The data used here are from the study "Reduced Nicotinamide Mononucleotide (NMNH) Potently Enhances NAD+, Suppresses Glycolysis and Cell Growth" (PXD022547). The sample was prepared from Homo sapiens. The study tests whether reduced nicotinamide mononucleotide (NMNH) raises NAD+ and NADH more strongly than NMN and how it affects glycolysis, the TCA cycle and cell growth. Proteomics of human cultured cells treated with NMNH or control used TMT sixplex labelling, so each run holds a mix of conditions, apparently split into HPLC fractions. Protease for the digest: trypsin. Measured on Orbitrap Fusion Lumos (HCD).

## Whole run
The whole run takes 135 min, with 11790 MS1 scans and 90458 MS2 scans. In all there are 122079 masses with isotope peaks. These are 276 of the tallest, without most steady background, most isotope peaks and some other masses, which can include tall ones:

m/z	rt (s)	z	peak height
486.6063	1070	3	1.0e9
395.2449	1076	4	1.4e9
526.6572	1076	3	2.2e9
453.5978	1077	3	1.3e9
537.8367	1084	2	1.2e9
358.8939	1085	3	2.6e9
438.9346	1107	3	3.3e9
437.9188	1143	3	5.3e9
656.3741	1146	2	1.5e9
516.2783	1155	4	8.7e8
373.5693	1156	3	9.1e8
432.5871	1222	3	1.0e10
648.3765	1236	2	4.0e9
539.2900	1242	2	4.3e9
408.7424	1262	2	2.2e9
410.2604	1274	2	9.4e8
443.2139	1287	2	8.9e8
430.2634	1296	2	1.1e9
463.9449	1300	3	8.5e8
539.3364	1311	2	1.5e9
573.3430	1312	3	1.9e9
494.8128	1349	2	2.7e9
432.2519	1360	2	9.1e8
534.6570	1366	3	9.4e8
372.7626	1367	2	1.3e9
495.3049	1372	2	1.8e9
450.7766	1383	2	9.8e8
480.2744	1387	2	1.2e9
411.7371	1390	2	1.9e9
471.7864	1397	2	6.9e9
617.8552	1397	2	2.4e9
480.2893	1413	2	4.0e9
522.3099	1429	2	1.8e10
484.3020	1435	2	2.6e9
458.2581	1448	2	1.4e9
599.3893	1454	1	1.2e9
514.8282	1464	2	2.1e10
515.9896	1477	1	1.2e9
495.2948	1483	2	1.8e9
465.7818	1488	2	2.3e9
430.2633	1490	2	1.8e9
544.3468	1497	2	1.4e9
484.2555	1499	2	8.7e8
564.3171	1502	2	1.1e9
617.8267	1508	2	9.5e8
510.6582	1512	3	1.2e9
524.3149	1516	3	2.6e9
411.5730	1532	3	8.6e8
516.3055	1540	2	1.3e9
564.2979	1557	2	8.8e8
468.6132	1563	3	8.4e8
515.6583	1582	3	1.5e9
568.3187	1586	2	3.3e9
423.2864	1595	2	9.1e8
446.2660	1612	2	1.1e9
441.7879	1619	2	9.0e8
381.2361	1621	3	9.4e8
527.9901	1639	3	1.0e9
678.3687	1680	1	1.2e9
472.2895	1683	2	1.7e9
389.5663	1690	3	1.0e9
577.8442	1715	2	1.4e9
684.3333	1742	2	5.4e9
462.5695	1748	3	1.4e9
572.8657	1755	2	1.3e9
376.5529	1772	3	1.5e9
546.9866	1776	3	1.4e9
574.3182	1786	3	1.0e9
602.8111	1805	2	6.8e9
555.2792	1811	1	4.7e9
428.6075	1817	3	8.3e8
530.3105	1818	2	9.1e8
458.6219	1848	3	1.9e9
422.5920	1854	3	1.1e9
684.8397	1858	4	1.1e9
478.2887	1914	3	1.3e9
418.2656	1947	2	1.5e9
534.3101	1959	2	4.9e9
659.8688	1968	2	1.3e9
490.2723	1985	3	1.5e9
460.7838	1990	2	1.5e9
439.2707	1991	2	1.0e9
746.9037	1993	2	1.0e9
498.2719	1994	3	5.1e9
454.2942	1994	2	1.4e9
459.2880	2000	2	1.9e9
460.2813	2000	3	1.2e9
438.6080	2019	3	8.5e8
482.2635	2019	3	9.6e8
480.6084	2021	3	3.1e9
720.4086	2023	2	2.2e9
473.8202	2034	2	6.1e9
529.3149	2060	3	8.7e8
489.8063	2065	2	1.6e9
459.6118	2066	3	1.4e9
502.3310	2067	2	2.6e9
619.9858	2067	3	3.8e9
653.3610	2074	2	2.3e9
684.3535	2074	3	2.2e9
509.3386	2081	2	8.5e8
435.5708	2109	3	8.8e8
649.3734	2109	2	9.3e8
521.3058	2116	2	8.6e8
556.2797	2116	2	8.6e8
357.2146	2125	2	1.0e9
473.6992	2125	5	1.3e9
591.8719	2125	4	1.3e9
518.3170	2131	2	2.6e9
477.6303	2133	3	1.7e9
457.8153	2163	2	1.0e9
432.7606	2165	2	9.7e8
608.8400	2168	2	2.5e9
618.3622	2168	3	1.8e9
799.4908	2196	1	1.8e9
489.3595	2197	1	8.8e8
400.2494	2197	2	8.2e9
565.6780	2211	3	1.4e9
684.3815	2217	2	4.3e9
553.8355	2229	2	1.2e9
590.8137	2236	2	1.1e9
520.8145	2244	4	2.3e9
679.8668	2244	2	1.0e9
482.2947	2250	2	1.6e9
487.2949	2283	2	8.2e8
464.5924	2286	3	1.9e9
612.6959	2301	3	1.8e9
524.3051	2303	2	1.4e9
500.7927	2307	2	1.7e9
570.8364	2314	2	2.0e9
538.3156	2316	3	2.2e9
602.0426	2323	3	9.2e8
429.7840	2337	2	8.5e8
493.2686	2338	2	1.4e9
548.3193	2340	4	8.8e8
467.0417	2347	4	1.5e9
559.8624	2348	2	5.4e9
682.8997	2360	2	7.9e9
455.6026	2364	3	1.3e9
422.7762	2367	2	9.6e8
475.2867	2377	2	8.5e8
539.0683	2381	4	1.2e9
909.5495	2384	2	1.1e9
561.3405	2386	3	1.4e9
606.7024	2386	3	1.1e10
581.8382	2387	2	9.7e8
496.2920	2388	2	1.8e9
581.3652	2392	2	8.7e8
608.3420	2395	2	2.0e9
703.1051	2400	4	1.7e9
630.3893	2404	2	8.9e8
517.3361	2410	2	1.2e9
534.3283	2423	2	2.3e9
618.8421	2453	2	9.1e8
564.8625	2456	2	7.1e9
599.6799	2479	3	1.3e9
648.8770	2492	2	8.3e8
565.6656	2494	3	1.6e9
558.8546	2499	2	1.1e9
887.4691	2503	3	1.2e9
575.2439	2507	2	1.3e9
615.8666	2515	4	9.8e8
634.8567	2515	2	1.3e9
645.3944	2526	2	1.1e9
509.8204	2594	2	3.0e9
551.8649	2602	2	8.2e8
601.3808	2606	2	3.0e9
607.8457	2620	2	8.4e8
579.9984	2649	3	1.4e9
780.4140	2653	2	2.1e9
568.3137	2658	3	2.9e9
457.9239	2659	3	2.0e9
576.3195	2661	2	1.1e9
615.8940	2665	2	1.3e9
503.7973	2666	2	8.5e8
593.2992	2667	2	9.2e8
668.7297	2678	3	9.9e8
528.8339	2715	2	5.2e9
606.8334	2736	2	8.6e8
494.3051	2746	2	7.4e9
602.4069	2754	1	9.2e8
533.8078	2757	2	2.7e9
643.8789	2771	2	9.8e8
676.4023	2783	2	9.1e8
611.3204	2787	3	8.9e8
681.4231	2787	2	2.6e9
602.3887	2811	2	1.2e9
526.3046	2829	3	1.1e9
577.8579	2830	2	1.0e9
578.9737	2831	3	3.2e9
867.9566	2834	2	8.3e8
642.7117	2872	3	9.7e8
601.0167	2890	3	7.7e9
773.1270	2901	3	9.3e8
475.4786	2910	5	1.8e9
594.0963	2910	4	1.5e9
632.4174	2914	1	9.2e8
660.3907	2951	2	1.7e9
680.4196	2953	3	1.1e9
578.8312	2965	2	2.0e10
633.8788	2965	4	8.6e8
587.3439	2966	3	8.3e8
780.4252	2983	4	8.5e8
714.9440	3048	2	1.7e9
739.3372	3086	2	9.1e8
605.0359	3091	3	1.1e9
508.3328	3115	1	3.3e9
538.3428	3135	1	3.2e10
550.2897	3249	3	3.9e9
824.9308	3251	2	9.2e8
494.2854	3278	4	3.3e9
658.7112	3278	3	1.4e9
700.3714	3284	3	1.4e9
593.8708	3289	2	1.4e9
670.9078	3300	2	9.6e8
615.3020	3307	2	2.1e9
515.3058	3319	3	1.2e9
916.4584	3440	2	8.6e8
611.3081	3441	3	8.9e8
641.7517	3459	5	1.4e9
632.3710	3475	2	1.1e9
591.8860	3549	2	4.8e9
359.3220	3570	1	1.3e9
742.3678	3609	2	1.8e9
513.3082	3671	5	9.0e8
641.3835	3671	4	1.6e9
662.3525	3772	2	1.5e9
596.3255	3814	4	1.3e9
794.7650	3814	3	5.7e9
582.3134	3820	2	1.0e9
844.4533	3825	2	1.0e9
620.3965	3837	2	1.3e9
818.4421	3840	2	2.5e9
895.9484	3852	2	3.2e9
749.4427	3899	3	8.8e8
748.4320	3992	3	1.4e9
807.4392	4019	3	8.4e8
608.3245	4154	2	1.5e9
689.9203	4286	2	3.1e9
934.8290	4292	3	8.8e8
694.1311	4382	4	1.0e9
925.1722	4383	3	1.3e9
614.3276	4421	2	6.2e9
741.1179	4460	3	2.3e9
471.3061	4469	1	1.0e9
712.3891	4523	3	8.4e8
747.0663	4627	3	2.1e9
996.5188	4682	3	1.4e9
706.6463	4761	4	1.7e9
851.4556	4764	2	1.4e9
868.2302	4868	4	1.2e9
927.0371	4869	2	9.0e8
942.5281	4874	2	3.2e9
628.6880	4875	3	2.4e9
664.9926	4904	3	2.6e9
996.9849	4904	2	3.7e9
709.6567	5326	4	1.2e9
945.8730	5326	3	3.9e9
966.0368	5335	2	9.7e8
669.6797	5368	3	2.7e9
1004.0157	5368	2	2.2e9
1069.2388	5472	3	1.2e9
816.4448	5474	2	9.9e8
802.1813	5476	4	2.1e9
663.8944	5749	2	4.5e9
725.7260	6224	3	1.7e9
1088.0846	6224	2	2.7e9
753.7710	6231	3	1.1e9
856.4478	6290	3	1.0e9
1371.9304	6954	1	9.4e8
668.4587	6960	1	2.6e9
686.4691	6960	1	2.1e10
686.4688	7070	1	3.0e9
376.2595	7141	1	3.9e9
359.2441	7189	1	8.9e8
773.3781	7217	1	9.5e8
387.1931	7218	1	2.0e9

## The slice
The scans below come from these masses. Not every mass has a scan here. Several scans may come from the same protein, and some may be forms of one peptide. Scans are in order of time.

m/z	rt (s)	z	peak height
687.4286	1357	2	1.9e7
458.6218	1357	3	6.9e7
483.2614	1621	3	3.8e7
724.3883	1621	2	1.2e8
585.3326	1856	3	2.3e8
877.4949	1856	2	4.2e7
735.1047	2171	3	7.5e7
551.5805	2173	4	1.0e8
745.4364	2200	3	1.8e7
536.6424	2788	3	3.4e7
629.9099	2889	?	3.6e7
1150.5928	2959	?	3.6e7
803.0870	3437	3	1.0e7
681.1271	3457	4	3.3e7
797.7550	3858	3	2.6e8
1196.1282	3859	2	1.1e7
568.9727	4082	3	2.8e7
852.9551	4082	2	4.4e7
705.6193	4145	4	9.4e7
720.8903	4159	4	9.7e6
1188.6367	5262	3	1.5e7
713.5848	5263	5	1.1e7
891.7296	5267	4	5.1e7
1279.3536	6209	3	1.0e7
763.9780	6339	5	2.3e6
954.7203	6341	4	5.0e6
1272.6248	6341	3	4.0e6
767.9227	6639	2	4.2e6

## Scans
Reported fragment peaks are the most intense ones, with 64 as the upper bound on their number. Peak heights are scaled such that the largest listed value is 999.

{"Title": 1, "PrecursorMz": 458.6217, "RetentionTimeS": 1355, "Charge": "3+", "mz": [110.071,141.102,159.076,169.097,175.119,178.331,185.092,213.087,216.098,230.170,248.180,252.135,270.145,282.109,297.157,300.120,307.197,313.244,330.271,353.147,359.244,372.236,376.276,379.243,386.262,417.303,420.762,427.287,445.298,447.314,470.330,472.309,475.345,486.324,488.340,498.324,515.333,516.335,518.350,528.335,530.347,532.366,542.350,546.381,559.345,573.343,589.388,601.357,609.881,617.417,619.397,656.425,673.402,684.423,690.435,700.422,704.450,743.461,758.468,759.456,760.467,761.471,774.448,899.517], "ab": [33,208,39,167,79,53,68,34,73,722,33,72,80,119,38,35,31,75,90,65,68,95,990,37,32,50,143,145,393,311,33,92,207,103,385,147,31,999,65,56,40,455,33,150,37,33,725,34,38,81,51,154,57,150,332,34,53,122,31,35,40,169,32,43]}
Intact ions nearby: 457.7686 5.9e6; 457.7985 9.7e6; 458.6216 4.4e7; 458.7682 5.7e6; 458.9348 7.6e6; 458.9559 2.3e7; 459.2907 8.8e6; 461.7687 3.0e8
Identified fragments:
376.276: y1
475.345: y2
532.366: y3
589.388: y4
690.435: y5
761.471: y6
445.298: b2
516.335: b3
307.197: b4++
684.423: b5
899.517: b8
743.461: y6-H2O
372.236: y6-H2O++
420.762: y7-H2O++
427.287: b2-H2O
498.324: b3-H2O
330.271: a1
417.303: a2
488.340: a3
656.425: a5
141.102: int. AP-CO
159.076: int. SA
169.097: int. AP
216.098: int. TGG
252.135: int. PAT-H2O
270.145: int. PAT
230.170: tag ion
Possible sequences:
1. K(tmt)SAPATGGVK(tmt) [95%]
From: Histone H3.1 (H3C1, P68431) (or a close relative)

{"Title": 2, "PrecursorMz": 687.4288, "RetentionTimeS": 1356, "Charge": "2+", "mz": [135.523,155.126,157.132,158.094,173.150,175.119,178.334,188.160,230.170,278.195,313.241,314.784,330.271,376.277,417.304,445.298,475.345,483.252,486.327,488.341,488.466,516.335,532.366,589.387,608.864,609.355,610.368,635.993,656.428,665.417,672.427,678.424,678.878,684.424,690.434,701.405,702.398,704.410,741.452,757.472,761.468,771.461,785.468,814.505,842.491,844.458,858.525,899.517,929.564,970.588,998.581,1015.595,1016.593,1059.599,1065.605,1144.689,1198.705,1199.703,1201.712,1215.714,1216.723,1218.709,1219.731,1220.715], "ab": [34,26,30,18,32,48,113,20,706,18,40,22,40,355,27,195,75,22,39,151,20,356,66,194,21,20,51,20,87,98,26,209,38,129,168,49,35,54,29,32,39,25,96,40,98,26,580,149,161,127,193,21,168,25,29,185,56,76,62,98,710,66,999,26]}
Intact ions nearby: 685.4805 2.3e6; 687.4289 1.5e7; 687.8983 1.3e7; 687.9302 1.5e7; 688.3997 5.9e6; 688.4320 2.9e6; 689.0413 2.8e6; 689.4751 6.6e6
Same neutral mass as scan 1, in a different charge state and at about the same time. The peaks in common include that scan's b5, b8, y1, y2, y3, y4, y5 and y6.
Identified fragments:
376.277: y1
475.345: y2
532.366: y3
589.387: y4
690.434: y5
761.468: y6
858.525: y7
929.564: y8
1016.593: y9
445.298: b2
516.335: b3
684.424: b5
785.468: b6
842.491: b7
899.517: b8
998.581: b9
672.427: y5-H2O
330.271: a1
417.304: a2
488.341: a3
656.428: a5
757.472: a6
970.588: a9
678.424: precursor-H2O++
230.170: tag ion
Possible sequences:
1. K(tmt)SAPATGGVK(tmt) [95%]
From: Histone H3.1 (H3C1, P68431) (or a close relative)

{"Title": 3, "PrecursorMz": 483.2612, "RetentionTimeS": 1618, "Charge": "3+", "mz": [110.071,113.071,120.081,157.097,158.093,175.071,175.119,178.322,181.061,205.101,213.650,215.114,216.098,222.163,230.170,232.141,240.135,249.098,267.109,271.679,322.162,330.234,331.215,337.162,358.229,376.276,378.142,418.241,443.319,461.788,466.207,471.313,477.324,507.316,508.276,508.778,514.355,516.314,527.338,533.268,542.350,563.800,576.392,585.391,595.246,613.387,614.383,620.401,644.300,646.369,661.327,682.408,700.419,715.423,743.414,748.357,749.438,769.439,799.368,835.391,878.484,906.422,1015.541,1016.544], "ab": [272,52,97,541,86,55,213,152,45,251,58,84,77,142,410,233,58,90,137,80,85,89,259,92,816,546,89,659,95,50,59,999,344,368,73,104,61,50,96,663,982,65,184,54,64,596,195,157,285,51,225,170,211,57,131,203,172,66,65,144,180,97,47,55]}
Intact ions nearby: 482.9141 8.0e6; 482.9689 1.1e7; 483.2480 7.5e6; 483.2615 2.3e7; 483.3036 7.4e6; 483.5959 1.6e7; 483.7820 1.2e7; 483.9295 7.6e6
Identified fragments:
175.119: y1
232.141: y2
418.241: y4
533.268: y5
661.327: y6
748.357: y7
835.391: y8
906.422: y9
358.229: b1
471.313: b2
542.350: b3
613.387: b4
700.419: b5
158.093: y1-NH3
215.114: y2-NH3
644.300: y6-NH3
322.162: y6-H2O++
682.408: b5-H2O
769.439: b6-H2O
330.234: a1
443.319: a2
514.355: a3
585.391: a4
157.097: int. VG
175.071: int. SS
216.098: int. SQ
230.170: tag ion
Possible sequences:
1. (tmt)-QIAASSQDSVGR [99%]
From: Delta-1-pyrroline-5-carboxylate synthase (ALDH18A1, P54886)

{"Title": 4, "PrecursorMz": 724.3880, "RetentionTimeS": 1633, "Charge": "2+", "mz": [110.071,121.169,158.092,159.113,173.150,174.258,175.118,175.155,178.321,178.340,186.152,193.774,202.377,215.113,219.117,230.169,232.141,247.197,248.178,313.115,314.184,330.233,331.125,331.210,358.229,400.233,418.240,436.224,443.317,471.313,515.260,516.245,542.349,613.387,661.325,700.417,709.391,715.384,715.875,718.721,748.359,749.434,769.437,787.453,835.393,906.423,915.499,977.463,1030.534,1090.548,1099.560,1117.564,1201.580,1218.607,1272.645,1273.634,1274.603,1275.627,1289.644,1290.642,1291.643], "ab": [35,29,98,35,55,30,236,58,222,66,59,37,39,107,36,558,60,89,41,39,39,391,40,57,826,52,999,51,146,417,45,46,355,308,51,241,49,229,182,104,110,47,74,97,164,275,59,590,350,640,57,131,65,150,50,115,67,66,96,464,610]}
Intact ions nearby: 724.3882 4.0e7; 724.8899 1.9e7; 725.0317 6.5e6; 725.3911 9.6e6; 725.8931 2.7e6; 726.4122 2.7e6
The same neutral mass as scan 3, at another charge and at about the same time. Shared peaks include that scan's b5, y1, y2, y4, y6, y7, y8 and y9.
Identified fragments:
175.118: y1
232.141: y2
331.210: y3
418.240: y4
661.325: y6
748.359: y7
835.393: y8
906.423: y9
977.463: y10
1090.548: y11
358.229: b1
471.313: b2
542.349: b3
613.387: b4
700.417: b5
787.453: b6
915.499: b7
1030.534: b8
1117.564: b9
158.092: y1-NH3
215.113: y2-NH3
314.184: y3-NH3
400.233: y4-H2O
515.260: y5-H2O
516.245: y5-NH3
769.437: b6-H2O
1099.560: b9-H2O
330.233: a1
443.317: a2
715.384: precursor-H2O++
715.875: precursor-NH3++
313.115: int. SQD-H2O
331.125: int. SQD
230.169: tag ion
Possible sequences:
1. (tmt)-QIAASSQDSVGR [99%]
From: Delta-1-pyrroline-5-carboxylate synthase (ALDH18A1, P54886)

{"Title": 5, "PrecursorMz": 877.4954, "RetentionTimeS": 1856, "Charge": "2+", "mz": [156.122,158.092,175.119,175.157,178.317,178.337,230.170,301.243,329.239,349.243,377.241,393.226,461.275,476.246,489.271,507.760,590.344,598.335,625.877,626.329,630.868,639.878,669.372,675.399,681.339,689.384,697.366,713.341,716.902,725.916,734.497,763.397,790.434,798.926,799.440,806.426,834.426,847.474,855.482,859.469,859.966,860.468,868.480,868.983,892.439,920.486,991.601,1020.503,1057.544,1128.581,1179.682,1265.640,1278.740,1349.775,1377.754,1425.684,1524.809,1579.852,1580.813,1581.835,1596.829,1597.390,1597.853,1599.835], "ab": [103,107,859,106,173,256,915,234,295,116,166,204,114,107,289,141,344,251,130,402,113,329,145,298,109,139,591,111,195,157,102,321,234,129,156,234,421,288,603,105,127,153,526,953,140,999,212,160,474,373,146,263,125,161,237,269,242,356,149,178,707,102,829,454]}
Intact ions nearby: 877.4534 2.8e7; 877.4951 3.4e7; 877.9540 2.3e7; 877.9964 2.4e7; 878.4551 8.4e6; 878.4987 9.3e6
Identified fragments:
175.119: y1
476.246: y4
763.397: y7
892.439: y8
1020.503: y9
1377.754: y10
689.384: y10++
377.241: b1
734.497: b2
991.601: b4
1179.682: b6
590.344: b6++
1278.740: b7
639.878: b7++
1349.775: b8
675.399: b8++
725.916: b9++
1579.852: b10
790.434: b10++
158.092: y1-NH3
630.868: b7-H2O++
716.902: b9-H2O++
349.243: a1
868.480: precursor-H2O++
868.983: precursor-NH3++
230.170: tag ion
Possible sequences:
1. (tmt)-FK(tmt)QESTVATER [99%]
From: Pinin (PNN, Q9H307)
Probable co-eluting peptide: (tmt)-VC(cam)HAHPTLSEAFR (2+, m/z 877.45): y3 393.226, b2 489.271, b3 626.329, b4 697.366, b5 834.426, y8 920.486, y9 1057.544, y10 1128.581, y11 1265.640

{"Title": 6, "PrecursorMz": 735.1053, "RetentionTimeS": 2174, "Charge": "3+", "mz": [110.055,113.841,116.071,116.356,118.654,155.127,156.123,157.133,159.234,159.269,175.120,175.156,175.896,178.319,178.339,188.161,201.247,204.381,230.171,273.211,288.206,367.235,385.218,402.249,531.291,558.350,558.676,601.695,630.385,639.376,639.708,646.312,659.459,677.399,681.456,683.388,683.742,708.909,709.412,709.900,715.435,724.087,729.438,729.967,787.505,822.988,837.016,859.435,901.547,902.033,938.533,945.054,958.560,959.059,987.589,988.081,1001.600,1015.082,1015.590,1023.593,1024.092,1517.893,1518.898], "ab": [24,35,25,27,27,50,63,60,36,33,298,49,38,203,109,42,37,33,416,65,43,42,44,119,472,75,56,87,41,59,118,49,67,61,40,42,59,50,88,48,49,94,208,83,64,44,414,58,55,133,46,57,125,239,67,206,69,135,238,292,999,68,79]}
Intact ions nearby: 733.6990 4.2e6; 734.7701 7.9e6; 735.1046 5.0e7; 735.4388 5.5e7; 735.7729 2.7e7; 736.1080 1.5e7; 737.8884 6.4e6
Identified fragments:
175.120: y1
288.206: y2
402.249: y3
531.291: y4
646.312: y5
859.435: y7
708.909: y10++
787.505: b3
729.967: b7++
837.016: b9++
901.547: b10++
958.560: b11++
1015.082: b12++
385.218: y3-NH3
273.211: a1
729.438: precursor-NH3+++
230.171: tag ion
959.059: b11++ isotope
1015.590: b12++ isotope
Possible sequences:
1. (tmt)-AK(tmt)ESLK(tmt)NVDENIR [99%]
From: Pinin (PNN, Q9H307)

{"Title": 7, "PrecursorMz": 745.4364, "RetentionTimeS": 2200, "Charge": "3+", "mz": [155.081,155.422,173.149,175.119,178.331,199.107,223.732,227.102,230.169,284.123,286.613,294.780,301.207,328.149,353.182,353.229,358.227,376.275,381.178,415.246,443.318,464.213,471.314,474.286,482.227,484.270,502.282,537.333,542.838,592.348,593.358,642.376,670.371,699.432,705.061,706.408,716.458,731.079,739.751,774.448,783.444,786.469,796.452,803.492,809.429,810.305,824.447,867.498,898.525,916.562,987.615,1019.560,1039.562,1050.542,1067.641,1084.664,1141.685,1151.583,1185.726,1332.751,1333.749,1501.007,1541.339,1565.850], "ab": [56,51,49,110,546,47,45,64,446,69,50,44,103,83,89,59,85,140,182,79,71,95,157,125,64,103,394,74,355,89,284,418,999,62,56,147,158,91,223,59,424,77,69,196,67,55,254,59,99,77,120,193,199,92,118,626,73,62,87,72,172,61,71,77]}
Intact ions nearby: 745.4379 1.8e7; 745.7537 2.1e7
Identified fragments: none
Possible sequences: unassigned
Several fragments fit a peptide of similar m/z: (tmt)-AGGSPAPGPETPAISPSK(tmt)R (3+, m/z 745.75): y1 175.119, b2 358.227, b4 502.282, b6 670.371, y4 716.458, y5 803.492, b8 824.447, y7 987.615, b10 1050.542, y8 1084.664, b11 1151.583

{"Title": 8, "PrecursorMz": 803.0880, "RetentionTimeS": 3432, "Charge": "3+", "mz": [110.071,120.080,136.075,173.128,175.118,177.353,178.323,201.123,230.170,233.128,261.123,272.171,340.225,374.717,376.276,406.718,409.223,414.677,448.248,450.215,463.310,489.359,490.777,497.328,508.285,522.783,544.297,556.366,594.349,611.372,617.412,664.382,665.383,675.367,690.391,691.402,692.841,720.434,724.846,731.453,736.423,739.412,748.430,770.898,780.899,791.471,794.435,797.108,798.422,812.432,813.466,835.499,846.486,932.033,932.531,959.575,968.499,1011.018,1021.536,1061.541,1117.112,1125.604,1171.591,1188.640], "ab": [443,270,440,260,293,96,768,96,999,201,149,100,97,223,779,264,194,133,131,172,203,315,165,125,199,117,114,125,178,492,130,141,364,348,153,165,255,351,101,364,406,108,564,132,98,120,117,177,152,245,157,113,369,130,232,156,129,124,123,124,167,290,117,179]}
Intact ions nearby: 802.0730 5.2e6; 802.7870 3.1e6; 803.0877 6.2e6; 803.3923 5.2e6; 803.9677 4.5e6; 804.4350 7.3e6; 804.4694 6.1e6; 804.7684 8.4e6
Identified fragments:
376.276: y1
489.359: y2
617.412: y3
731.453: y4
846.486: y5
959.575: y6
1188.640: y8
798.422: y11++
448.248: b2
675.367: b4
812.432: b5
406.718: b5++
724.846: b10++
497.328: b3-CH4SO
611.372: b4-CH4SO
748.430: b5-CH4SO
110.071: immonium H
120.080: immonium F
136.075: immonium Y
230.170: tag ion
Possible sequences:
1. (tmt)-M(ox)ALNHPYFNDLDNQIK(tmt) [99%]
From: Cyclin-dependent kinase 1 (CDK1, P06493)

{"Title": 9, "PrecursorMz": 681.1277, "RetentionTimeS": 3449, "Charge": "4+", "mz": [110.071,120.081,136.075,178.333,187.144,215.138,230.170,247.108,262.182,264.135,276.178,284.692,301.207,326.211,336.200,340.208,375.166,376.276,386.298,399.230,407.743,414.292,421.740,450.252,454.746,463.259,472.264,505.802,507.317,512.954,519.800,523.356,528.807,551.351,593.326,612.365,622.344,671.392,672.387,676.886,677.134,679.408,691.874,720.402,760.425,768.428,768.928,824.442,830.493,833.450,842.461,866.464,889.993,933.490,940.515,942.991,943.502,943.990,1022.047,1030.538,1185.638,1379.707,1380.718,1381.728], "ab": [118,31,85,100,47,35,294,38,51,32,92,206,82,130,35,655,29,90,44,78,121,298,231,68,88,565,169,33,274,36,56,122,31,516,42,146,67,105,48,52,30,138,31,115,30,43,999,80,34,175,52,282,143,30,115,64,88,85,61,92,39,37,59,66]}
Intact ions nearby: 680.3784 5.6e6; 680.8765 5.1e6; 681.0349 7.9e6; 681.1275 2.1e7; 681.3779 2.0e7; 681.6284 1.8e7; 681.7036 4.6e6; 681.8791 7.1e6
Identified fragments:
376.276: y1
507.317: y2
622.344: y3
866.464: y5
612.365: y6++
676.886: y7++
720.402: y8++
768.928: y9++
512.954: y9+++
833.450: y10++
889.993: y11++
940.515: y12++
1022.047: y13++
301.207: b1
414.292: b2
551.351: b3
276.178: b3++
679.408: b4
340.208: b4++
421.740: b5++
472.264: b6++
528.807: b7++
1185.638: b8
593.326: b8++
824.442: y10-H2O++
463.259: b6-H2O++
519.800: b7-H2O++
386.298: a2
523.356: a3
187.144: int. TL-CO
215.138: int. TL
671.392: int. PSEK(tmt)
110.071: immonium H
120.081: immonium F
136.075: immonium Y
230.170: tag ion
Possible sequences:
1. (tmt)-ALHQYTLEPSEK(tmt)PFDMK(tmt) [99%]
From: Coatomer subunit gamma-2 (COPG2, Q9UBF2)

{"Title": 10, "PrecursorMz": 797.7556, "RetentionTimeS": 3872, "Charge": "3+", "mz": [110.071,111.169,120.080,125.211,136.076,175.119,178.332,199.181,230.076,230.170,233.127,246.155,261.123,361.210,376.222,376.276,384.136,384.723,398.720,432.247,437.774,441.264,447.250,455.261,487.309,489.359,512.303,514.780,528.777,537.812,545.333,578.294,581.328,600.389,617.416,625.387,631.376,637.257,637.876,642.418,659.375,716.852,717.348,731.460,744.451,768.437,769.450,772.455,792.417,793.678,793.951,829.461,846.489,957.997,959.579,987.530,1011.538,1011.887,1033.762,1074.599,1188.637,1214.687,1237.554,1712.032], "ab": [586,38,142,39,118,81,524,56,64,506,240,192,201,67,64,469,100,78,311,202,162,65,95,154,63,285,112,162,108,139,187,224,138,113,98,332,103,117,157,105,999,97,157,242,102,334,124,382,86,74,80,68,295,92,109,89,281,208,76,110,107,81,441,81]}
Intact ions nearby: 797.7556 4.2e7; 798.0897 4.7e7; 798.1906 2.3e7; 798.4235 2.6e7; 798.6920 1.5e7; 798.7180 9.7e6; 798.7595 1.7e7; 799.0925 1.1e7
Against scan 8, this peptide measures about 16.00 Da lighter. Shared peaks include scan 8's y1, y2, y3, y4, y5, y6 and y8. Shifted by that mass, divided by the ion's charge: that scan's b2 to 432.247, b4 to 659.375, b5++ to 398.720, b10++ to 716.852.
Identified fragments:
376.276: y1
489.359: y2
617.416: y3
731.460: y4
846.489: y5
959.579: y6
1074.599: y7
1188.637: y8
361.210: b1
432.247: b2
545.333: b3
659.375: b4
398.720: b5++
447.250: b6++
528.777: b7++
716.852: b10++
600.389: y3-NH3
829.461: y5-NH3
631.376: a4
230.076: int. ND
233.127: int. PY-CO
261.123: int. PY
637.257: int. PYFND
110.071: immonium H
120.080: immonium F
136.076: immonium Y
230.170: tag ion
717.348: b10++ isotope
Possible sequences:
1. (tmt)-MALNHPYFNDLDNQIK(tmt) [99%]
From: Cyclin-dependent kinase 1 (CDK1, P06493)

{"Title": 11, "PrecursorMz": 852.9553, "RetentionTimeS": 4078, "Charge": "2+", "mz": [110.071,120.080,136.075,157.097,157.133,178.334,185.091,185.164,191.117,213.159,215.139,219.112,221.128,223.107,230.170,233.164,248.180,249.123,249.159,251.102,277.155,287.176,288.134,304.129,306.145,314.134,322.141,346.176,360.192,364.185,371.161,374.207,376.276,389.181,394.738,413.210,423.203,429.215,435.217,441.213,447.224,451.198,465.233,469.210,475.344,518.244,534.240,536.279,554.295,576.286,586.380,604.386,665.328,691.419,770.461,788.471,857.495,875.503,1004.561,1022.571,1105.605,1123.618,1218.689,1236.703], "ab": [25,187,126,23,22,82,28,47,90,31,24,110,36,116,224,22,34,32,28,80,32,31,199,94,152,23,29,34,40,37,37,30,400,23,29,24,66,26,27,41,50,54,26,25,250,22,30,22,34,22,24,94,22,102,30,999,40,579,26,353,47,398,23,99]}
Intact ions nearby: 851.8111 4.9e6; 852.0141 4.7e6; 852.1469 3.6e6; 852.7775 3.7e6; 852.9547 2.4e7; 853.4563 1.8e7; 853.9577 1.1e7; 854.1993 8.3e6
Identified fragments:
376.276: y1
475.344: y2
604.386: y3
691.419: y4
788.471: y5
875.503: y6
1022.571: y7
1123.618: y8
1236.703: y9
219.112: b2
306.145: b3
469.210: b4
586.380: y3-H2O
770.461: y5-H2O
857.495: y6-H2O
1004.561: y7-H2O
1105.605: y8-H2O
1218.689: y9-H2O
288.134: b3-H2O
451.198: b4-H2O
665.328: b6-H2O
191.117: a2
441.213: a4
157.097: int. SP-CO
185.091: int. SP
215.139: int. LT
221.128: int. TF-CO
223.107: int. SY-CO
249.123: int. TF
249.159: int. YL-CO
251.102: int. SY
277.155: int. YL
304.129: int. ASY-H2O
314.134: int. PSE
322.141: int. ASY
346.176: int. SYL-H2O
364.185: int. SYL
465.233: int. SYLT
120.080: immonium F
136.075: immonium Y
230.170: tag ion
Possible sequences:
1. FASYLTFSPSEVK(tmt) [99%]
From: Delta-1-pyrroline-5-carboxylate synthase (ALDH18A1, P54886)

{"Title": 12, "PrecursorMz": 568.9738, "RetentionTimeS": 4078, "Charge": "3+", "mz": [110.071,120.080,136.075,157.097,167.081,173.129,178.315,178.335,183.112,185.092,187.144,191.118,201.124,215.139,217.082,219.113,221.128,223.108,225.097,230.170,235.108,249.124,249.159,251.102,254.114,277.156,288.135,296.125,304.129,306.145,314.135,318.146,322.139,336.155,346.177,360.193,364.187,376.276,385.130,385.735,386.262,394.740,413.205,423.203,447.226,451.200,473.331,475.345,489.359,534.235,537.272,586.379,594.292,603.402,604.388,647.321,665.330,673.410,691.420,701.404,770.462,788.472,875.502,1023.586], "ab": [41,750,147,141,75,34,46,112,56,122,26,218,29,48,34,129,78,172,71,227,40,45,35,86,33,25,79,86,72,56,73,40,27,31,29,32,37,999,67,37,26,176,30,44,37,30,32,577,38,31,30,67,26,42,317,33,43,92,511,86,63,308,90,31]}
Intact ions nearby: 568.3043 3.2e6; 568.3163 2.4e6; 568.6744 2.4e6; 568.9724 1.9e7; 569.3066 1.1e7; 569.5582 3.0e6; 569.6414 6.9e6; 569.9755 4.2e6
Same neutral mass as scan 11, in a different charge state and at about the same time. The peaks in common include that scan's b2, b3, y1, y2, y3, y4, y5 and y6.
Identified fragments:
376.276: y1
475.345: y2
604.388: y3
691.420: y4
788.472: y5
394.740: y5++
875.502: y6
219.113: b2
306.145: b3
586.379: y3-H2O
673.410: y4-H2O
770.462: y5-H2O
385.735: y5-H2O++
288.135: b3-H2O
451.200: b4-H2O
665.330: b6-H2O
191.118: a2
157.097: int. SP-CO
167.081: int. SP-H2O
185.092: int. SP
187.144: int. LT-CO
215.139: int. LT
217.082: int. SE
221.128: int. TF-CO
223.108: int. SY-CO
235.108: int. FS
249.124: int. TF
249.159: int. YL-CO
251.102: int. SY
277.156: int. YL
296.125: int. PSE-H2O
304.129: int. ASY-H2O
314.135: int. PSE
318.146: int. TFS-H2O
322.139: int. ASY
336.155: int. TFS
346.177: int. SYL-H2O
364.187: int. SYL
413.205: int. PSEV
120.080: immonium F
136.075: immonium Y
230.170: tag ion
Possible sequences:
1. FASYLTFSPSEVK(tmt) [99%]
From: Delta-1-pyrroline-5-carboxylate synthase (ALDH18A1, P54886)

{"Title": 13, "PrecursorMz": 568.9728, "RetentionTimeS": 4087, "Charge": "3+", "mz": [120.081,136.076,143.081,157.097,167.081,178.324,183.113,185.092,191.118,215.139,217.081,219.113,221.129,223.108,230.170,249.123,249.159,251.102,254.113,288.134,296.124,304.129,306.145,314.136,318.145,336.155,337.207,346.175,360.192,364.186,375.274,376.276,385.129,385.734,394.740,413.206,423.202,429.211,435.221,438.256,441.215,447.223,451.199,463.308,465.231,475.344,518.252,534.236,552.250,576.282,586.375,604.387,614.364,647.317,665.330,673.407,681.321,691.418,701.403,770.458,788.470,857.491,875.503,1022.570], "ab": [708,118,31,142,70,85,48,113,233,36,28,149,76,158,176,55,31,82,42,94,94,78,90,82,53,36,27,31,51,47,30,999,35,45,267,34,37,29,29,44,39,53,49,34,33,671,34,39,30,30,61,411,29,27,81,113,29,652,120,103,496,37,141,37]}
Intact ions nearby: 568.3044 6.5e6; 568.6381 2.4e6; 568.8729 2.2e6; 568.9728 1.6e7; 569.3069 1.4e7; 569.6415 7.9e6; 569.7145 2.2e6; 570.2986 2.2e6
Same neutral mass as scan 11, in a different charge state and at about the same time. The peaks in common include scan 11's b3, y1, y2, y3, y4, y5, y6 and y7.
Identified fragments:
376.276: y1
475.344: y2
604.387: y3
691.418: y4
788.470: y5
394.740: y5++
875.503: y6
438.256: y6++
1022.570: y7
219.113: b2
306.145: b3
586.375: y3-H2O
673.407: y4-H2O
337.207: y4-H2O++
770.458: y5-H2O
385.734: y5-H2O++
857.491: y6-H2O
288.134: b3-H2O
451.199: b4-H2O
665.330: b6-H2O
191.118: a2
157.097: int. SP-CO
167.081: int. SP-H2O
185.092: int. SP
215.139: int. LT
217.081: int. SE
221.129: int. TF-CO
223.108: int. SY-CO
249.123: int. TF
251.102: int. SY
296.124: int. PSE-H2O
314.136: int. PSE
318.145: int. TFS-H2O
336.155: int. TFS
346.175: int. SYL-H2O
364.186: int. SYL
413.206: int. PSEV
435.221: int. ASYL
465.231: int. SYLT
120.081: immonium F
136.076: immonium Y
230.170: tag ion
Possible sequences:
1. FASYLTFSPSEVK(tmt) [99%]
From: Delta-1-pyrroline-5-carboxylate synthase (ALDH18A1, P54886)

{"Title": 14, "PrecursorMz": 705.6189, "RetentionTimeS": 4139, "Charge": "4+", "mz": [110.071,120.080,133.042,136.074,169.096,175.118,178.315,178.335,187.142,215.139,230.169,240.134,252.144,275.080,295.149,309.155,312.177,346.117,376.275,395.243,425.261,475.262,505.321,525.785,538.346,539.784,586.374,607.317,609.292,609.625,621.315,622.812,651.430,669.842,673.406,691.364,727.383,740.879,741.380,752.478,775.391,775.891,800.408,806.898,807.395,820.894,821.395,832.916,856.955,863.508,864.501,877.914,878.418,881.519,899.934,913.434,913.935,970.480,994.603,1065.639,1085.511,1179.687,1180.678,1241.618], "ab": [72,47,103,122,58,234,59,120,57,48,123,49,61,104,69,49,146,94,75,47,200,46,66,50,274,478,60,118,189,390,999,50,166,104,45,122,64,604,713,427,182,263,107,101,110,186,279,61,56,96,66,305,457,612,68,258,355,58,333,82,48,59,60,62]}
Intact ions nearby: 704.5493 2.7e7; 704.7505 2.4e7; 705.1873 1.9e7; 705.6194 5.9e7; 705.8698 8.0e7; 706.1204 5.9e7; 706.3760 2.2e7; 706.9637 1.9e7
Identified fragments:
175.118: y1
312.177: y2
425.261: y3
538.346: y4
651.430: y5
752.478: y6
881.519: y7
994.603: y8
1065.639: y9
1179.687: y10
395.243: b3++
475.262: b4++
539.784: b5++
1241.618: b6
621.315: b6++
669.842: b7++
740.879: b9++
820.894: b10++
877.914: b11++
913.434: b12++
295.149: y2-NH3
863.508: y7-H2O
864.501: y7-NH3
169.096: int. PA
187.142: int. TL-CO
215.139: int. TL
240.134: int. PAA
275.080: int. C(cam)N
346.117: int. AC(cam)N
110.071: immonium H
133.042: immonium C(cam)
136.074: immonium Y
230.169: tag ion
741.380: b9++ isotope
821.395: b10++ isotope
878.418: b11++ isotope
913.935: b12++ isotope
Possible sequences:
1. (tmt)-DSK(tmt)C(cam)EYPAAC(cam)NALETLLIHR [99%]
From: Delta-1-pyrroline-5-carboxylate synthase (ALDH18A1, P54886)

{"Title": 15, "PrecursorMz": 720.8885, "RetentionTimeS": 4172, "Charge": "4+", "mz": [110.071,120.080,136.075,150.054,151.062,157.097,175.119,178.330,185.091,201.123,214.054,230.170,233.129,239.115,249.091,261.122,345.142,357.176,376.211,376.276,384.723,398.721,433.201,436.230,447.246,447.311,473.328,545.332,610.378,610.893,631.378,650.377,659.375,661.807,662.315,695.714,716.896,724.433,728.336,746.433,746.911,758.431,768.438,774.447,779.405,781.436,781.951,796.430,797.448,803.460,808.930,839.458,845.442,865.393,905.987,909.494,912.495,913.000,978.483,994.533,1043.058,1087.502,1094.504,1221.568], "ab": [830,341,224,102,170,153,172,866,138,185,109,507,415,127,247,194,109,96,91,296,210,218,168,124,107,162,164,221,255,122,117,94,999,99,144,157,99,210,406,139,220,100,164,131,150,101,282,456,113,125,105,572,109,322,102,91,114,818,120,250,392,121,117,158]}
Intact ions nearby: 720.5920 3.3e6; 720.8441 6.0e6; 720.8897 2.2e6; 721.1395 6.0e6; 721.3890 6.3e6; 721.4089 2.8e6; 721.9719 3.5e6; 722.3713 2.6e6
Against scan 10, the neutral mass is about 489.28 Da heavier. Shared peaks include that scan's b3, b4, b5++ and b6++.
Identified fragments:
610.378: y6++
724.433: y8++
781.951: y9++
839.458: y10++
913.000: y11++
994.533: y12++
1043.058: y13++
695.714: y13+++
779.405: y15+++
545.332: b3
659.375: b4
796.430: b5
398.721: b5++
447.246: b6++
631.378: a4
768.438: a5
233.129: int. PY-CO
261.122: int. PY
436.230: int. ALNH
110.071: immonium H
120.080: immonium F
136.075: immonium Y
230.170: tag ion
Possible sequences:
1. (tmt)-MALNHPYFN(deam)DLDNQIK(tmt)K(tmt)M [98%]
From: Cyclin-dependent kinase 1 (CDK1, P06493)

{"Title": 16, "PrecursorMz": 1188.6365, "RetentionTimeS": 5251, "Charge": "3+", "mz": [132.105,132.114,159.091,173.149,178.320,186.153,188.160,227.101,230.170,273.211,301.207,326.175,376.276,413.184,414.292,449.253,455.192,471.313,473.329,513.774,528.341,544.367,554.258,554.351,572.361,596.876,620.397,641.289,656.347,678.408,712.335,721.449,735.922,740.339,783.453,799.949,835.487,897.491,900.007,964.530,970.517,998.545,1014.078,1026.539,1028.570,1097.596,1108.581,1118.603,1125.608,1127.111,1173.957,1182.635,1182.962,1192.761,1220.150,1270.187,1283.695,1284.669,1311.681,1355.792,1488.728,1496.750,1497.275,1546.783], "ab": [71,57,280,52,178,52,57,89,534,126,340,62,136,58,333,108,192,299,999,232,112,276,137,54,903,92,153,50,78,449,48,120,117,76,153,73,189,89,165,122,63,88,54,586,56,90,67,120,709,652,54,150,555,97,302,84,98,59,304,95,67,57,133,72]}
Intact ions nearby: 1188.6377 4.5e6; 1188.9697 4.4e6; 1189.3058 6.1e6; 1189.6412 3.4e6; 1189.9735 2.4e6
Identified fragments:
376.276: y1
473.329: y2
620.397: y3
721.449: y4
835.487: y5
596.876: y6++
678.408: y7++
735.922: y8++
799.949: y9++
900.007: y11++
964.530: y12++
1127.111: y15++
1220.150: y16++
301.207: b1
414.292: b2
471.313: b3
572.361: b4
783.453: b6
897.491: b7
1026.539: b8
1125.608: b9
1311.681: b10
1118.603: y15-NH3++
554.351: b4-H2O
1108.581: b9-NH3
273.211: a1
544.367: a4
998.545: a8
1283.695: a10
1182.635: precursor-H2O+++
1182.962: precursor-NH3+++
227.101: int. PE
413.184: int. WPE
455.192: int. PNNE
554.258: int. PNNEV
740.339: int. PNNEVW
159.091: immonium W
230.170: tag ion
Possible sequences:
1. (tmt)-ALGTPNNEVWPEVESLQDYK(tmt)NTFPK(tmt) [99%]
From: Cyclin-dependent kinase 1 (CDK1, P06493)

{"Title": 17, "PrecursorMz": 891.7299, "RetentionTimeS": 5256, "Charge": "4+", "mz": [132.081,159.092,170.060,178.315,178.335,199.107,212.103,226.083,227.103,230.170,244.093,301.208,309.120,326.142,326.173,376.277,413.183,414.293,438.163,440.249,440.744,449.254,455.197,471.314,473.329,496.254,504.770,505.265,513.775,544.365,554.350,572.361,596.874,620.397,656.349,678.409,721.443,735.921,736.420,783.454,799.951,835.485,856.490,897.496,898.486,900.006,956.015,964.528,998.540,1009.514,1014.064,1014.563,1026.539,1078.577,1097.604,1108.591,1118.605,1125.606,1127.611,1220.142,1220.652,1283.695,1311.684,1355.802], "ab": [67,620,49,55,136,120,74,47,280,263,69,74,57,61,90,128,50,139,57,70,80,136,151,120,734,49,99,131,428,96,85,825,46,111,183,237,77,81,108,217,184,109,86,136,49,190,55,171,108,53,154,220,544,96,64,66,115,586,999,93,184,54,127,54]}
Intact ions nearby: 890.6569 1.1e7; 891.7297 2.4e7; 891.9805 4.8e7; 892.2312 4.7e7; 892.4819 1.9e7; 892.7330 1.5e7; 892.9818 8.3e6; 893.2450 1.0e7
Same neutral mass as scan 16, in a different charge state and at about the same time. Recurring here: scan 16's y5, y6++, y7++, y8++, y9++, y11++, y12++ and y16++.
Identified fragments:
376.277: y1
473.329: y2
620.397: y3
721.443: y4
835.485: y5
596.874: y6++
1355.802: y7
678.409: y7++
735.921: y8++
799.951: y9++
856.490: y10++
900.006: y11++
964.528: y12++
1014.064: y13++
1078.577: y14++
1220.142: y16++
301.208: b1
414.293: b2
471.314: b3
572.361: b4
783.454: b6
897.496: b7
1026.539: b8
1125.606: b9
1311.684: b10
956.015: y12-NH3++
1118.605: y15-NH3++
554.350: b4-H2O
1009.514: b8-NH3
1108.591: b9-NH3
544.365: a4
998.540: a8
1283.695: a10
199.107: int. TP
212.103: int. PN
226.083: int. NE-H2O
227.103: int. PE
244.093: int. NE
326.142: int. PNN
326.173: int. PEV
413.183: int. WPE
736.420: int. YK(tmt)NT
159.092: immonium W
230.170: tag ion
1014.563: y13++ isotope
1220.652: y16++ isotope
Possible sequences:
1. (tmt)-ALGTPNNEVWPEVESLQDYK(tmt)NTFPK(tmt) [99%]
From: Cyclin-dependent kinase 1 (CDK1, P06493)

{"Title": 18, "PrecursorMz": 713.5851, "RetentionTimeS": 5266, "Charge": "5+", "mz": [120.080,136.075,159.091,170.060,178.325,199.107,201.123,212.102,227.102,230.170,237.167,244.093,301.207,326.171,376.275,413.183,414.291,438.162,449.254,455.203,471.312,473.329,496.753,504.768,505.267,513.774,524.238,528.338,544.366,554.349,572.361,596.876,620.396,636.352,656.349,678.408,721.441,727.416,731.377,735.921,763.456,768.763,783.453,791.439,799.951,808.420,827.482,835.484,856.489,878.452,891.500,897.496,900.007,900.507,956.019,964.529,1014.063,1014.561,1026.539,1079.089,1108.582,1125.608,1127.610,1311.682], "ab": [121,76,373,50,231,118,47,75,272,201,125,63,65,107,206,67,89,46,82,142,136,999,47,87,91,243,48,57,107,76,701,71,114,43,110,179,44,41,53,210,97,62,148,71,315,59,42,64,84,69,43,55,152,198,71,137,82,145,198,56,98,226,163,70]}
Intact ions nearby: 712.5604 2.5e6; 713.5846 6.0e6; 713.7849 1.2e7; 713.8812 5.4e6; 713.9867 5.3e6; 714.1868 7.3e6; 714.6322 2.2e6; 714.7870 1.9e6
The same neutral mass as scan 17, at another charge and at about the same time. Recurring here: scan 17's y6++, y7++, y8++, y9++, y10++, y11++, y12++ and y13++.
Identified fragments:
376.275: y1
473.329: y2
237.167: y2++
620.396: y3
721.441: y4
835.484: y5
596.876: y6++
678.408: y7++
735.921: y8++
799.951: y9++
856.489: y10++
900.007: y11++
964.529: y12++
1014.063: y13++
301.207: b1
414.291: b2
471.312: b3
572.361: b4
783.453: b6
897.496: b7
1026.539: b8
1125.608: b9
1311.682: b10
791.439: y9-NH3++
891.500: y11-NH3++
956.019: y12-NH3++
554.349: b4-H2O
1108.582: b9-NH3
544.366: a4
199.107: int. TP
201.123: int. SL
212.102: int. PN
227.102: int. PE
244.093: int. NE
326.171: int. PEV
413.183: int. WPE
636.352: int. DYK(tmt)
120.080: immonium F
136.075: immonium Y
159.091: immonium W
230.170: tag ion
900.507: y11++ isotope
1014.561: y13++ isotope
Possible sequences:
1. (tmt)-ALGTPNNEVWPEVESLQDYK(tmt)NTFPK(tmt) [99%]
From: Cyclin-dependent kinase 1 (CDK1, P06493)

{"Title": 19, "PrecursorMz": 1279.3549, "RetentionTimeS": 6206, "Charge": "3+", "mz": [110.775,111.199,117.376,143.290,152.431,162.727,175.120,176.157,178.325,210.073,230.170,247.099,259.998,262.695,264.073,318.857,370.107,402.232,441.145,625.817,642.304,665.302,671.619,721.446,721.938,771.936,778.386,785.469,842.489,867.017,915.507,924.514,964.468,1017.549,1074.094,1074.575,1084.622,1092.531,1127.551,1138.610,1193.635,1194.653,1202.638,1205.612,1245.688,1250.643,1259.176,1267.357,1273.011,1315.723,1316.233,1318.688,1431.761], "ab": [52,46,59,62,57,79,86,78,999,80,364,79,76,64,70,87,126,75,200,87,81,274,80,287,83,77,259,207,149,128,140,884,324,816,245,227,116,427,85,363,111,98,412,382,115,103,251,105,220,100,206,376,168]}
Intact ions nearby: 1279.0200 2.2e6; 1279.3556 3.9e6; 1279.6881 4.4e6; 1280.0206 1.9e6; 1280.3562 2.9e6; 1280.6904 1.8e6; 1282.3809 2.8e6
Identified fragments:
175.120: y1
1202.638: y17++
1259.176: y18++
1315.723: y19++
1205.612: b9
1318.688: b10
1431.761: b11
1193.635: y17-H2O++
1273.011: precursor-H2O+++
230.170: tag ion
1316.233: y19++ isotope
Possible sequences:
1. (tmt)-EMATISEDVIIVTSSLTK(tmt)DM(ox)TGK(tmt)EDVYR selected as M+1 [25%]
2. (tmt)-GFPTDATLDDIK(tmt)EWLEDK(tmt)GQVLNIQM(ox)R [15%]
From: Coatomer subunit gamma-2 (COPG2, Q9UBF2), if the peptide is right

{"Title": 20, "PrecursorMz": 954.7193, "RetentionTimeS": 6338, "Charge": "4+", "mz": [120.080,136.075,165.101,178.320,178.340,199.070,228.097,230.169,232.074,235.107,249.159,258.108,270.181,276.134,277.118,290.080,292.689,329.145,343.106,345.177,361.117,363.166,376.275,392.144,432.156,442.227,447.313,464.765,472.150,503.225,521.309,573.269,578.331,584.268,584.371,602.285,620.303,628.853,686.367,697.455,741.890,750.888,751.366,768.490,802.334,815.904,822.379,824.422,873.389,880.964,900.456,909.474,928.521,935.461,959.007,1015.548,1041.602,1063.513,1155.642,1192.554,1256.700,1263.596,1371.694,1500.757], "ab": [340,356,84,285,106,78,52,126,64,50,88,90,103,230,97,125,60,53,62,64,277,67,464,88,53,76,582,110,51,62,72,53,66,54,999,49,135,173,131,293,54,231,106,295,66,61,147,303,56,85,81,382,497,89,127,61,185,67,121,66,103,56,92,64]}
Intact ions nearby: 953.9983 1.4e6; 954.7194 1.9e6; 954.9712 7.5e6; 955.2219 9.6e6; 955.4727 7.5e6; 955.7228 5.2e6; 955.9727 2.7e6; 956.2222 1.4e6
Identified fragments:
376.275: y1
447.313: y2
584.371: y3
292.689: y3++
697.455: y4
768.490: y5
928.521: y6
464.765: y6++
1041.602: y7
521.309: y7++
1155.642: y8
578.331: y8++
1256.700: y9
628.853: y9++
686.367: y10++
1500.757: y11
750.888: y11++
824.422: y12++
880.964: y13++
909.474: y14++
959.007: y15++
1015.548: y16++
276.134: b2
363.166: b3
620.303: b6
822.379: b8
935.461: b9
1063.513: b10
1192.554: b11
1263.596: b12
741.890: y11-H2O++
815.904: y12-NH3++
900.456: y14-H2O++
503.225: b5-H2O
602.285: b6-H2O
232.074: int. AC(cam)
235.107: int. AY
258.108: int. QE
270.181: int. LVG
277.118: int. FE
290.080: int. C(cam)E
329.145: int. QEA
343.106: int. EAC(cam)-H2O
345.177: int. SSAV
361.117: int. EAC(cam)
392.144: int. FED
432.156: int. AC(cam)EA
442.227: int. ALQE
120.080: immonium F
136.075: immonium Y
230.169: tag ion
Possible sequences:
1. FQSSAVMALQEAC(cam)EAYLVGLFEDTNLC(cam)AIHAK(tmt) [99%]
From: Histone H3.1 (H3C1, P68431)

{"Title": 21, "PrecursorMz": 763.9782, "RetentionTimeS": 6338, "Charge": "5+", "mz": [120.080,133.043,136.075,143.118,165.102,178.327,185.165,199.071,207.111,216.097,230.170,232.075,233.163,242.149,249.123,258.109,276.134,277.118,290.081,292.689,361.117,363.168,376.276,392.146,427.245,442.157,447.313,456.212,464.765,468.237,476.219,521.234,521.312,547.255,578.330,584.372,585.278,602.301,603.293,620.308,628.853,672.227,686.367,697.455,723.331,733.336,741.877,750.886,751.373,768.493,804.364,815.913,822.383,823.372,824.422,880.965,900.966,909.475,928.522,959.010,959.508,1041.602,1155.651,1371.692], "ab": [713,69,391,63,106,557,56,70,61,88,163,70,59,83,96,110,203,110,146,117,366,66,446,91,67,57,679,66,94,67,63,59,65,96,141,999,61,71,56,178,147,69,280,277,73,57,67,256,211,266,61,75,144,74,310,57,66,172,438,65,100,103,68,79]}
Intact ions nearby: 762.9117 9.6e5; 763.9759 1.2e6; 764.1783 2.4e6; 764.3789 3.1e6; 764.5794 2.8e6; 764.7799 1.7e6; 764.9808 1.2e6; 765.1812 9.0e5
The same neutral mass as scan 20, in a different charge state and at about the same time. Recurring here: that scan's y8++, y9++, y10++, y11++, y12++, y13++, y14++ and y15++.
Identified fragments:
376.276: y1
447.313: y2
584.372: y3
292.689: y3++
697.455: y4
768.493: y5
928.522: y6
464.765: y6++
1041.602: y7
521.312: y7++
1155.651: y8
578.330: y8++
628.853: y9++
686.367: y10++
750.886: y11++
824.422: y12++
880.965: y13++
909.475: y14++
959.010: y15++
276.134: b2
363.168: b3
521.234: b5
620.308: b6
822.383: b8
741.877: y11-H2O++
815.913: y12-NH3++
900.966: y14-NH3++
733.336: b7-H2O
804.364: b8-H2O
216.097: int. QS
232.075: int. AC(cam)
242.149: int. LQ
249.123: int. FE-CO
258.109: int. QE
277.118: int. FE
290.081: int. C(cam)E
361.117: int. EAC(cam)
392.146: int. FED
120.080: immonium F
133.043: immonium C(cam)
136.075: immonium Y
230.170: tag ion
959.508: y15++ isotope
Possible sequences:
1. FQSSAVMALQEAC(cam)EAYLVGLFEDTNLC(cam)AIHAK(tmt) [99%]
From: Histone H3.1 (H3C1, P68431)

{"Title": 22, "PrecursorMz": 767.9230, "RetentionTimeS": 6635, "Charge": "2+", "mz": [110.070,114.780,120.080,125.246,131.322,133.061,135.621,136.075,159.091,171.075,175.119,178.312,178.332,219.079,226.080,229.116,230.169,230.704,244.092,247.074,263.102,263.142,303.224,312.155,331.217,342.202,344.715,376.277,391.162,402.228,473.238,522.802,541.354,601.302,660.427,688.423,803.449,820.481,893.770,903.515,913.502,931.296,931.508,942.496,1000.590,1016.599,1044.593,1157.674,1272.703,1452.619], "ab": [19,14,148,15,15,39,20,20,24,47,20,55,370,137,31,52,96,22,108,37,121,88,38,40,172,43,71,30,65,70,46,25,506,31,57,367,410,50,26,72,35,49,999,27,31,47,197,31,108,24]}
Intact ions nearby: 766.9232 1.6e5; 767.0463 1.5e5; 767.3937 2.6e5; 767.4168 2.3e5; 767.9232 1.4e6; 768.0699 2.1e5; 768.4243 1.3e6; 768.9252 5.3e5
Identified fragments:
263.142: y2
331.217: b1
541.354: b3
688.423: b4
803.449: b5
931.508: b6
1044.593: b7
1157.674: b8
1272.703: b9
473.238: y4-H2O
913.502: b6-H2O
303.224: a1
660.427: a4
903.515: a6
1016.599: a7
219.079: int. DM-CO
229.116: int. ID
244.092: int. DQ
247.074: int. DM
263.102: int. FD
342.202: int. IID
391.162: int. FDQ
601.302: int. PLFDQ
120.080: immonium F
230.169: tag ion
Possible sequences:
1. (tmt)-TPLFDQIIDML [99%]
From: Delta-1-pyrroline-5-carboxylate synthase (ALDH18A1, P54886)

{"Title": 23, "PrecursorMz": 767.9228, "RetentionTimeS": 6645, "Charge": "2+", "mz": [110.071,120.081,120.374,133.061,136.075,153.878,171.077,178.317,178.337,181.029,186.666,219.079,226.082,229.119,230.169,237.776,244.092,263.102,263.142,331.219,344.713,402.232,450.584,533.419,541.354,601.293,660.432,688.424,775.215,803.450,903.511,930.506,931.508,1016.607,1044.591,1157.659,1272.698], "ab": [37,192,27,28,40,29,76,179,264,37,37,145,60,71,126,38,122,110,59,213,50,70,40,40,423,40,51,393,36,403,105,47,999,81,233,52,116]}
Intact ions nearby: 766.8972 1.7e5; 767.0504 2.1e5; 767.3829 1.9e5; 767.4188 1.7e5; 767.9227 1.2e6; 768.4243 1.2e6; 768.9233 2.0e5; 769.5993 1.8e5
Same precursor as scan 22 and at about the same time. Recurring here: scan 22's b1, b3, b4, b5, b6, b7, b9 and y2.
Identified fragments:
263.142: y2
331.219: b1
541.354: b3
688.424: b4
803.450: b5
931.508: b6
1044.591: b7
1272.698: b9
660.432: a4
903.511: a6
229.119: int. ID
244.092: int. DQ
263.102: int. FD
120.081: immonium F
230.169: tag ion
Possible sequences:
1. (tmt)-TPLFDQIIDML [99%]
From: Delta-1-pyrroline-5-carboxylate synthase (ALDH18A1, P54886)

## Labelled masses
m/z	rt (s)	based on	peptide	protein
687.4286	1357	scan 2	K(tmt)SAPATGGVK(tmt)	H3C1 (or a close relative)
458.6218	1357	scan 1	K(tmt)SAPATGGVK(tmt)	H3C1 (or a close relative)
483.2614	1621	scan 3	(tmt)-QIAASSQDSVGR	ALDH18A1
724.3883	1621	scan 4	(tmt)-QIAASSQDSVGR	ALDH18A1
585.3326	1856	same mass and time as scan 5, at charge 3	(tmt)-FK(tmt)QESTVATER	PNN
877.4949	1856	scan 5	(tmt)-FK(tmt)QESTVATER	PNN
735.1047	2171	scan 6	(tmt)-AK(tmt)ESLK(tmt)NVDENIR	PNN
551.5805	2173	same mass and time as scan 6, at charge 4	(tmt)-AK(tmt)ESLK(tmt)NVDENIR	PNN
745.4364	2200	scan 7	unknown	-
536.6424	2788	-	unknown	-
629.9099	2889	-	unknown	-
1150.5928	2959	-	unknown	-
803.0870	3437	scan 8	(tmt)-M(ox)ALNHPYFNDLDNQIK(tmt)	CDK1
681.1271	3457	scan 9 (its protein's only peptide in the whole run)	(tmt)-ALHQYTLEPSEK(tmt)PFDMK(tmt)	COPG2 (rests on one peptide)
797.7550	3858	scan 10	(tmt)-MALNHPYFNDLDNQIK(tmt)	CDK1
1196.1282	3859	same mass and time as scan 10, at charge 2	(tmt)-MALNHPYFNDLDNQIK(tmt)	CDK1
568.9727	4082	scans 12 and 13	FASYLTFSPSEVK(tmt)	ALDH18A1
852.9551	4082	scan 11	FASYLTFSPSEVK(tmt)	ALDH18A1
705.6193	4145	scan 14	(tmt)-DSK(tmt)C(cam)EYPAAC(cam)NALETLLIHR	ALDH18A1
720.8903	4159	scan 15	(tmt)-MALNHPYFN(deam)DLDNQIK(tmt)K(tmt)M	CDK1
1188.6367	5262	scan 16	(tmt)-ALGTPNNEVWPEVESLQDYK(tmt)NTFPK(tmt)	CDK1
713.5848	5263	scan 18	(tmt)-ALGTPNNEVWPEVESLQDYK(tmt)NTFPK(tmt)	CDK1
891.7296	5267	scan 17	(tmt)-ALGTPNNEVWPEVESLQDYK(tmt)NTFPK(tmt)	CDK1
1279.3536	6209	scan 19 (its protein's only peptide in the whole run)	(tmt)-EMATISEDVIIVTSSLTK(tmt)DM(ox)TGK(tmt)EDVYR selected as M+1 (only a guess)	COPG2, if the peptide is right (rests on one peptide)
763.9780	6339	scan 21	FQSSAVMALQEAC(cam)EAYLVGLFEDTNLC(cam)AIHAK(tmt)	H3C1
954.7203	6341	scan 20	FQSSAVMALQEAC(cam)EAYLVGLFEDTNLC(cam)AIHAK(tmt)	H3C1
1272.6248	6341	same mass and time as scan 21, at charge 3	FQSSAVMALQEAC(cam)EAYLVGLFEDTNLC(cam)AIHAK(tmt)	H3C1
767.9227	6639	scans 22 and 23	(tmt)-TPLFDQIIDML	ALDH18A1

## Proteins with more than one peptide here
- Scans 1, 2, 20 and 21: 2 peptides of Histone H3.1 (H3C1, P68431). These scans cover residues 28-37 and 85-116 of its 136 residues. 1 of the peptides could also come from a close relative.
- Scans 3, 4, 11, 12, 13, 14, 22 and 23: 4 peptides of Delta-1-pyrroline-5-carboxylate synthase (ALDH18A1, P54886). These scans cover residues 442-453, 603-622, 627-637 and 650-662 of its 795 residues.
- Scans 5 and 6: 2 peptides of Pinin (PNN, Q9H307). These scans cover residues 15-27 and 156-166 of its 717 residues.
- Scans 8, 10, 15, 16, 17 and 18: 3 peptides of Cyclin-dependent kinase 1 (CDK1, P06493). These scans cover residues 219-243 and 280-297 of its 297 residues.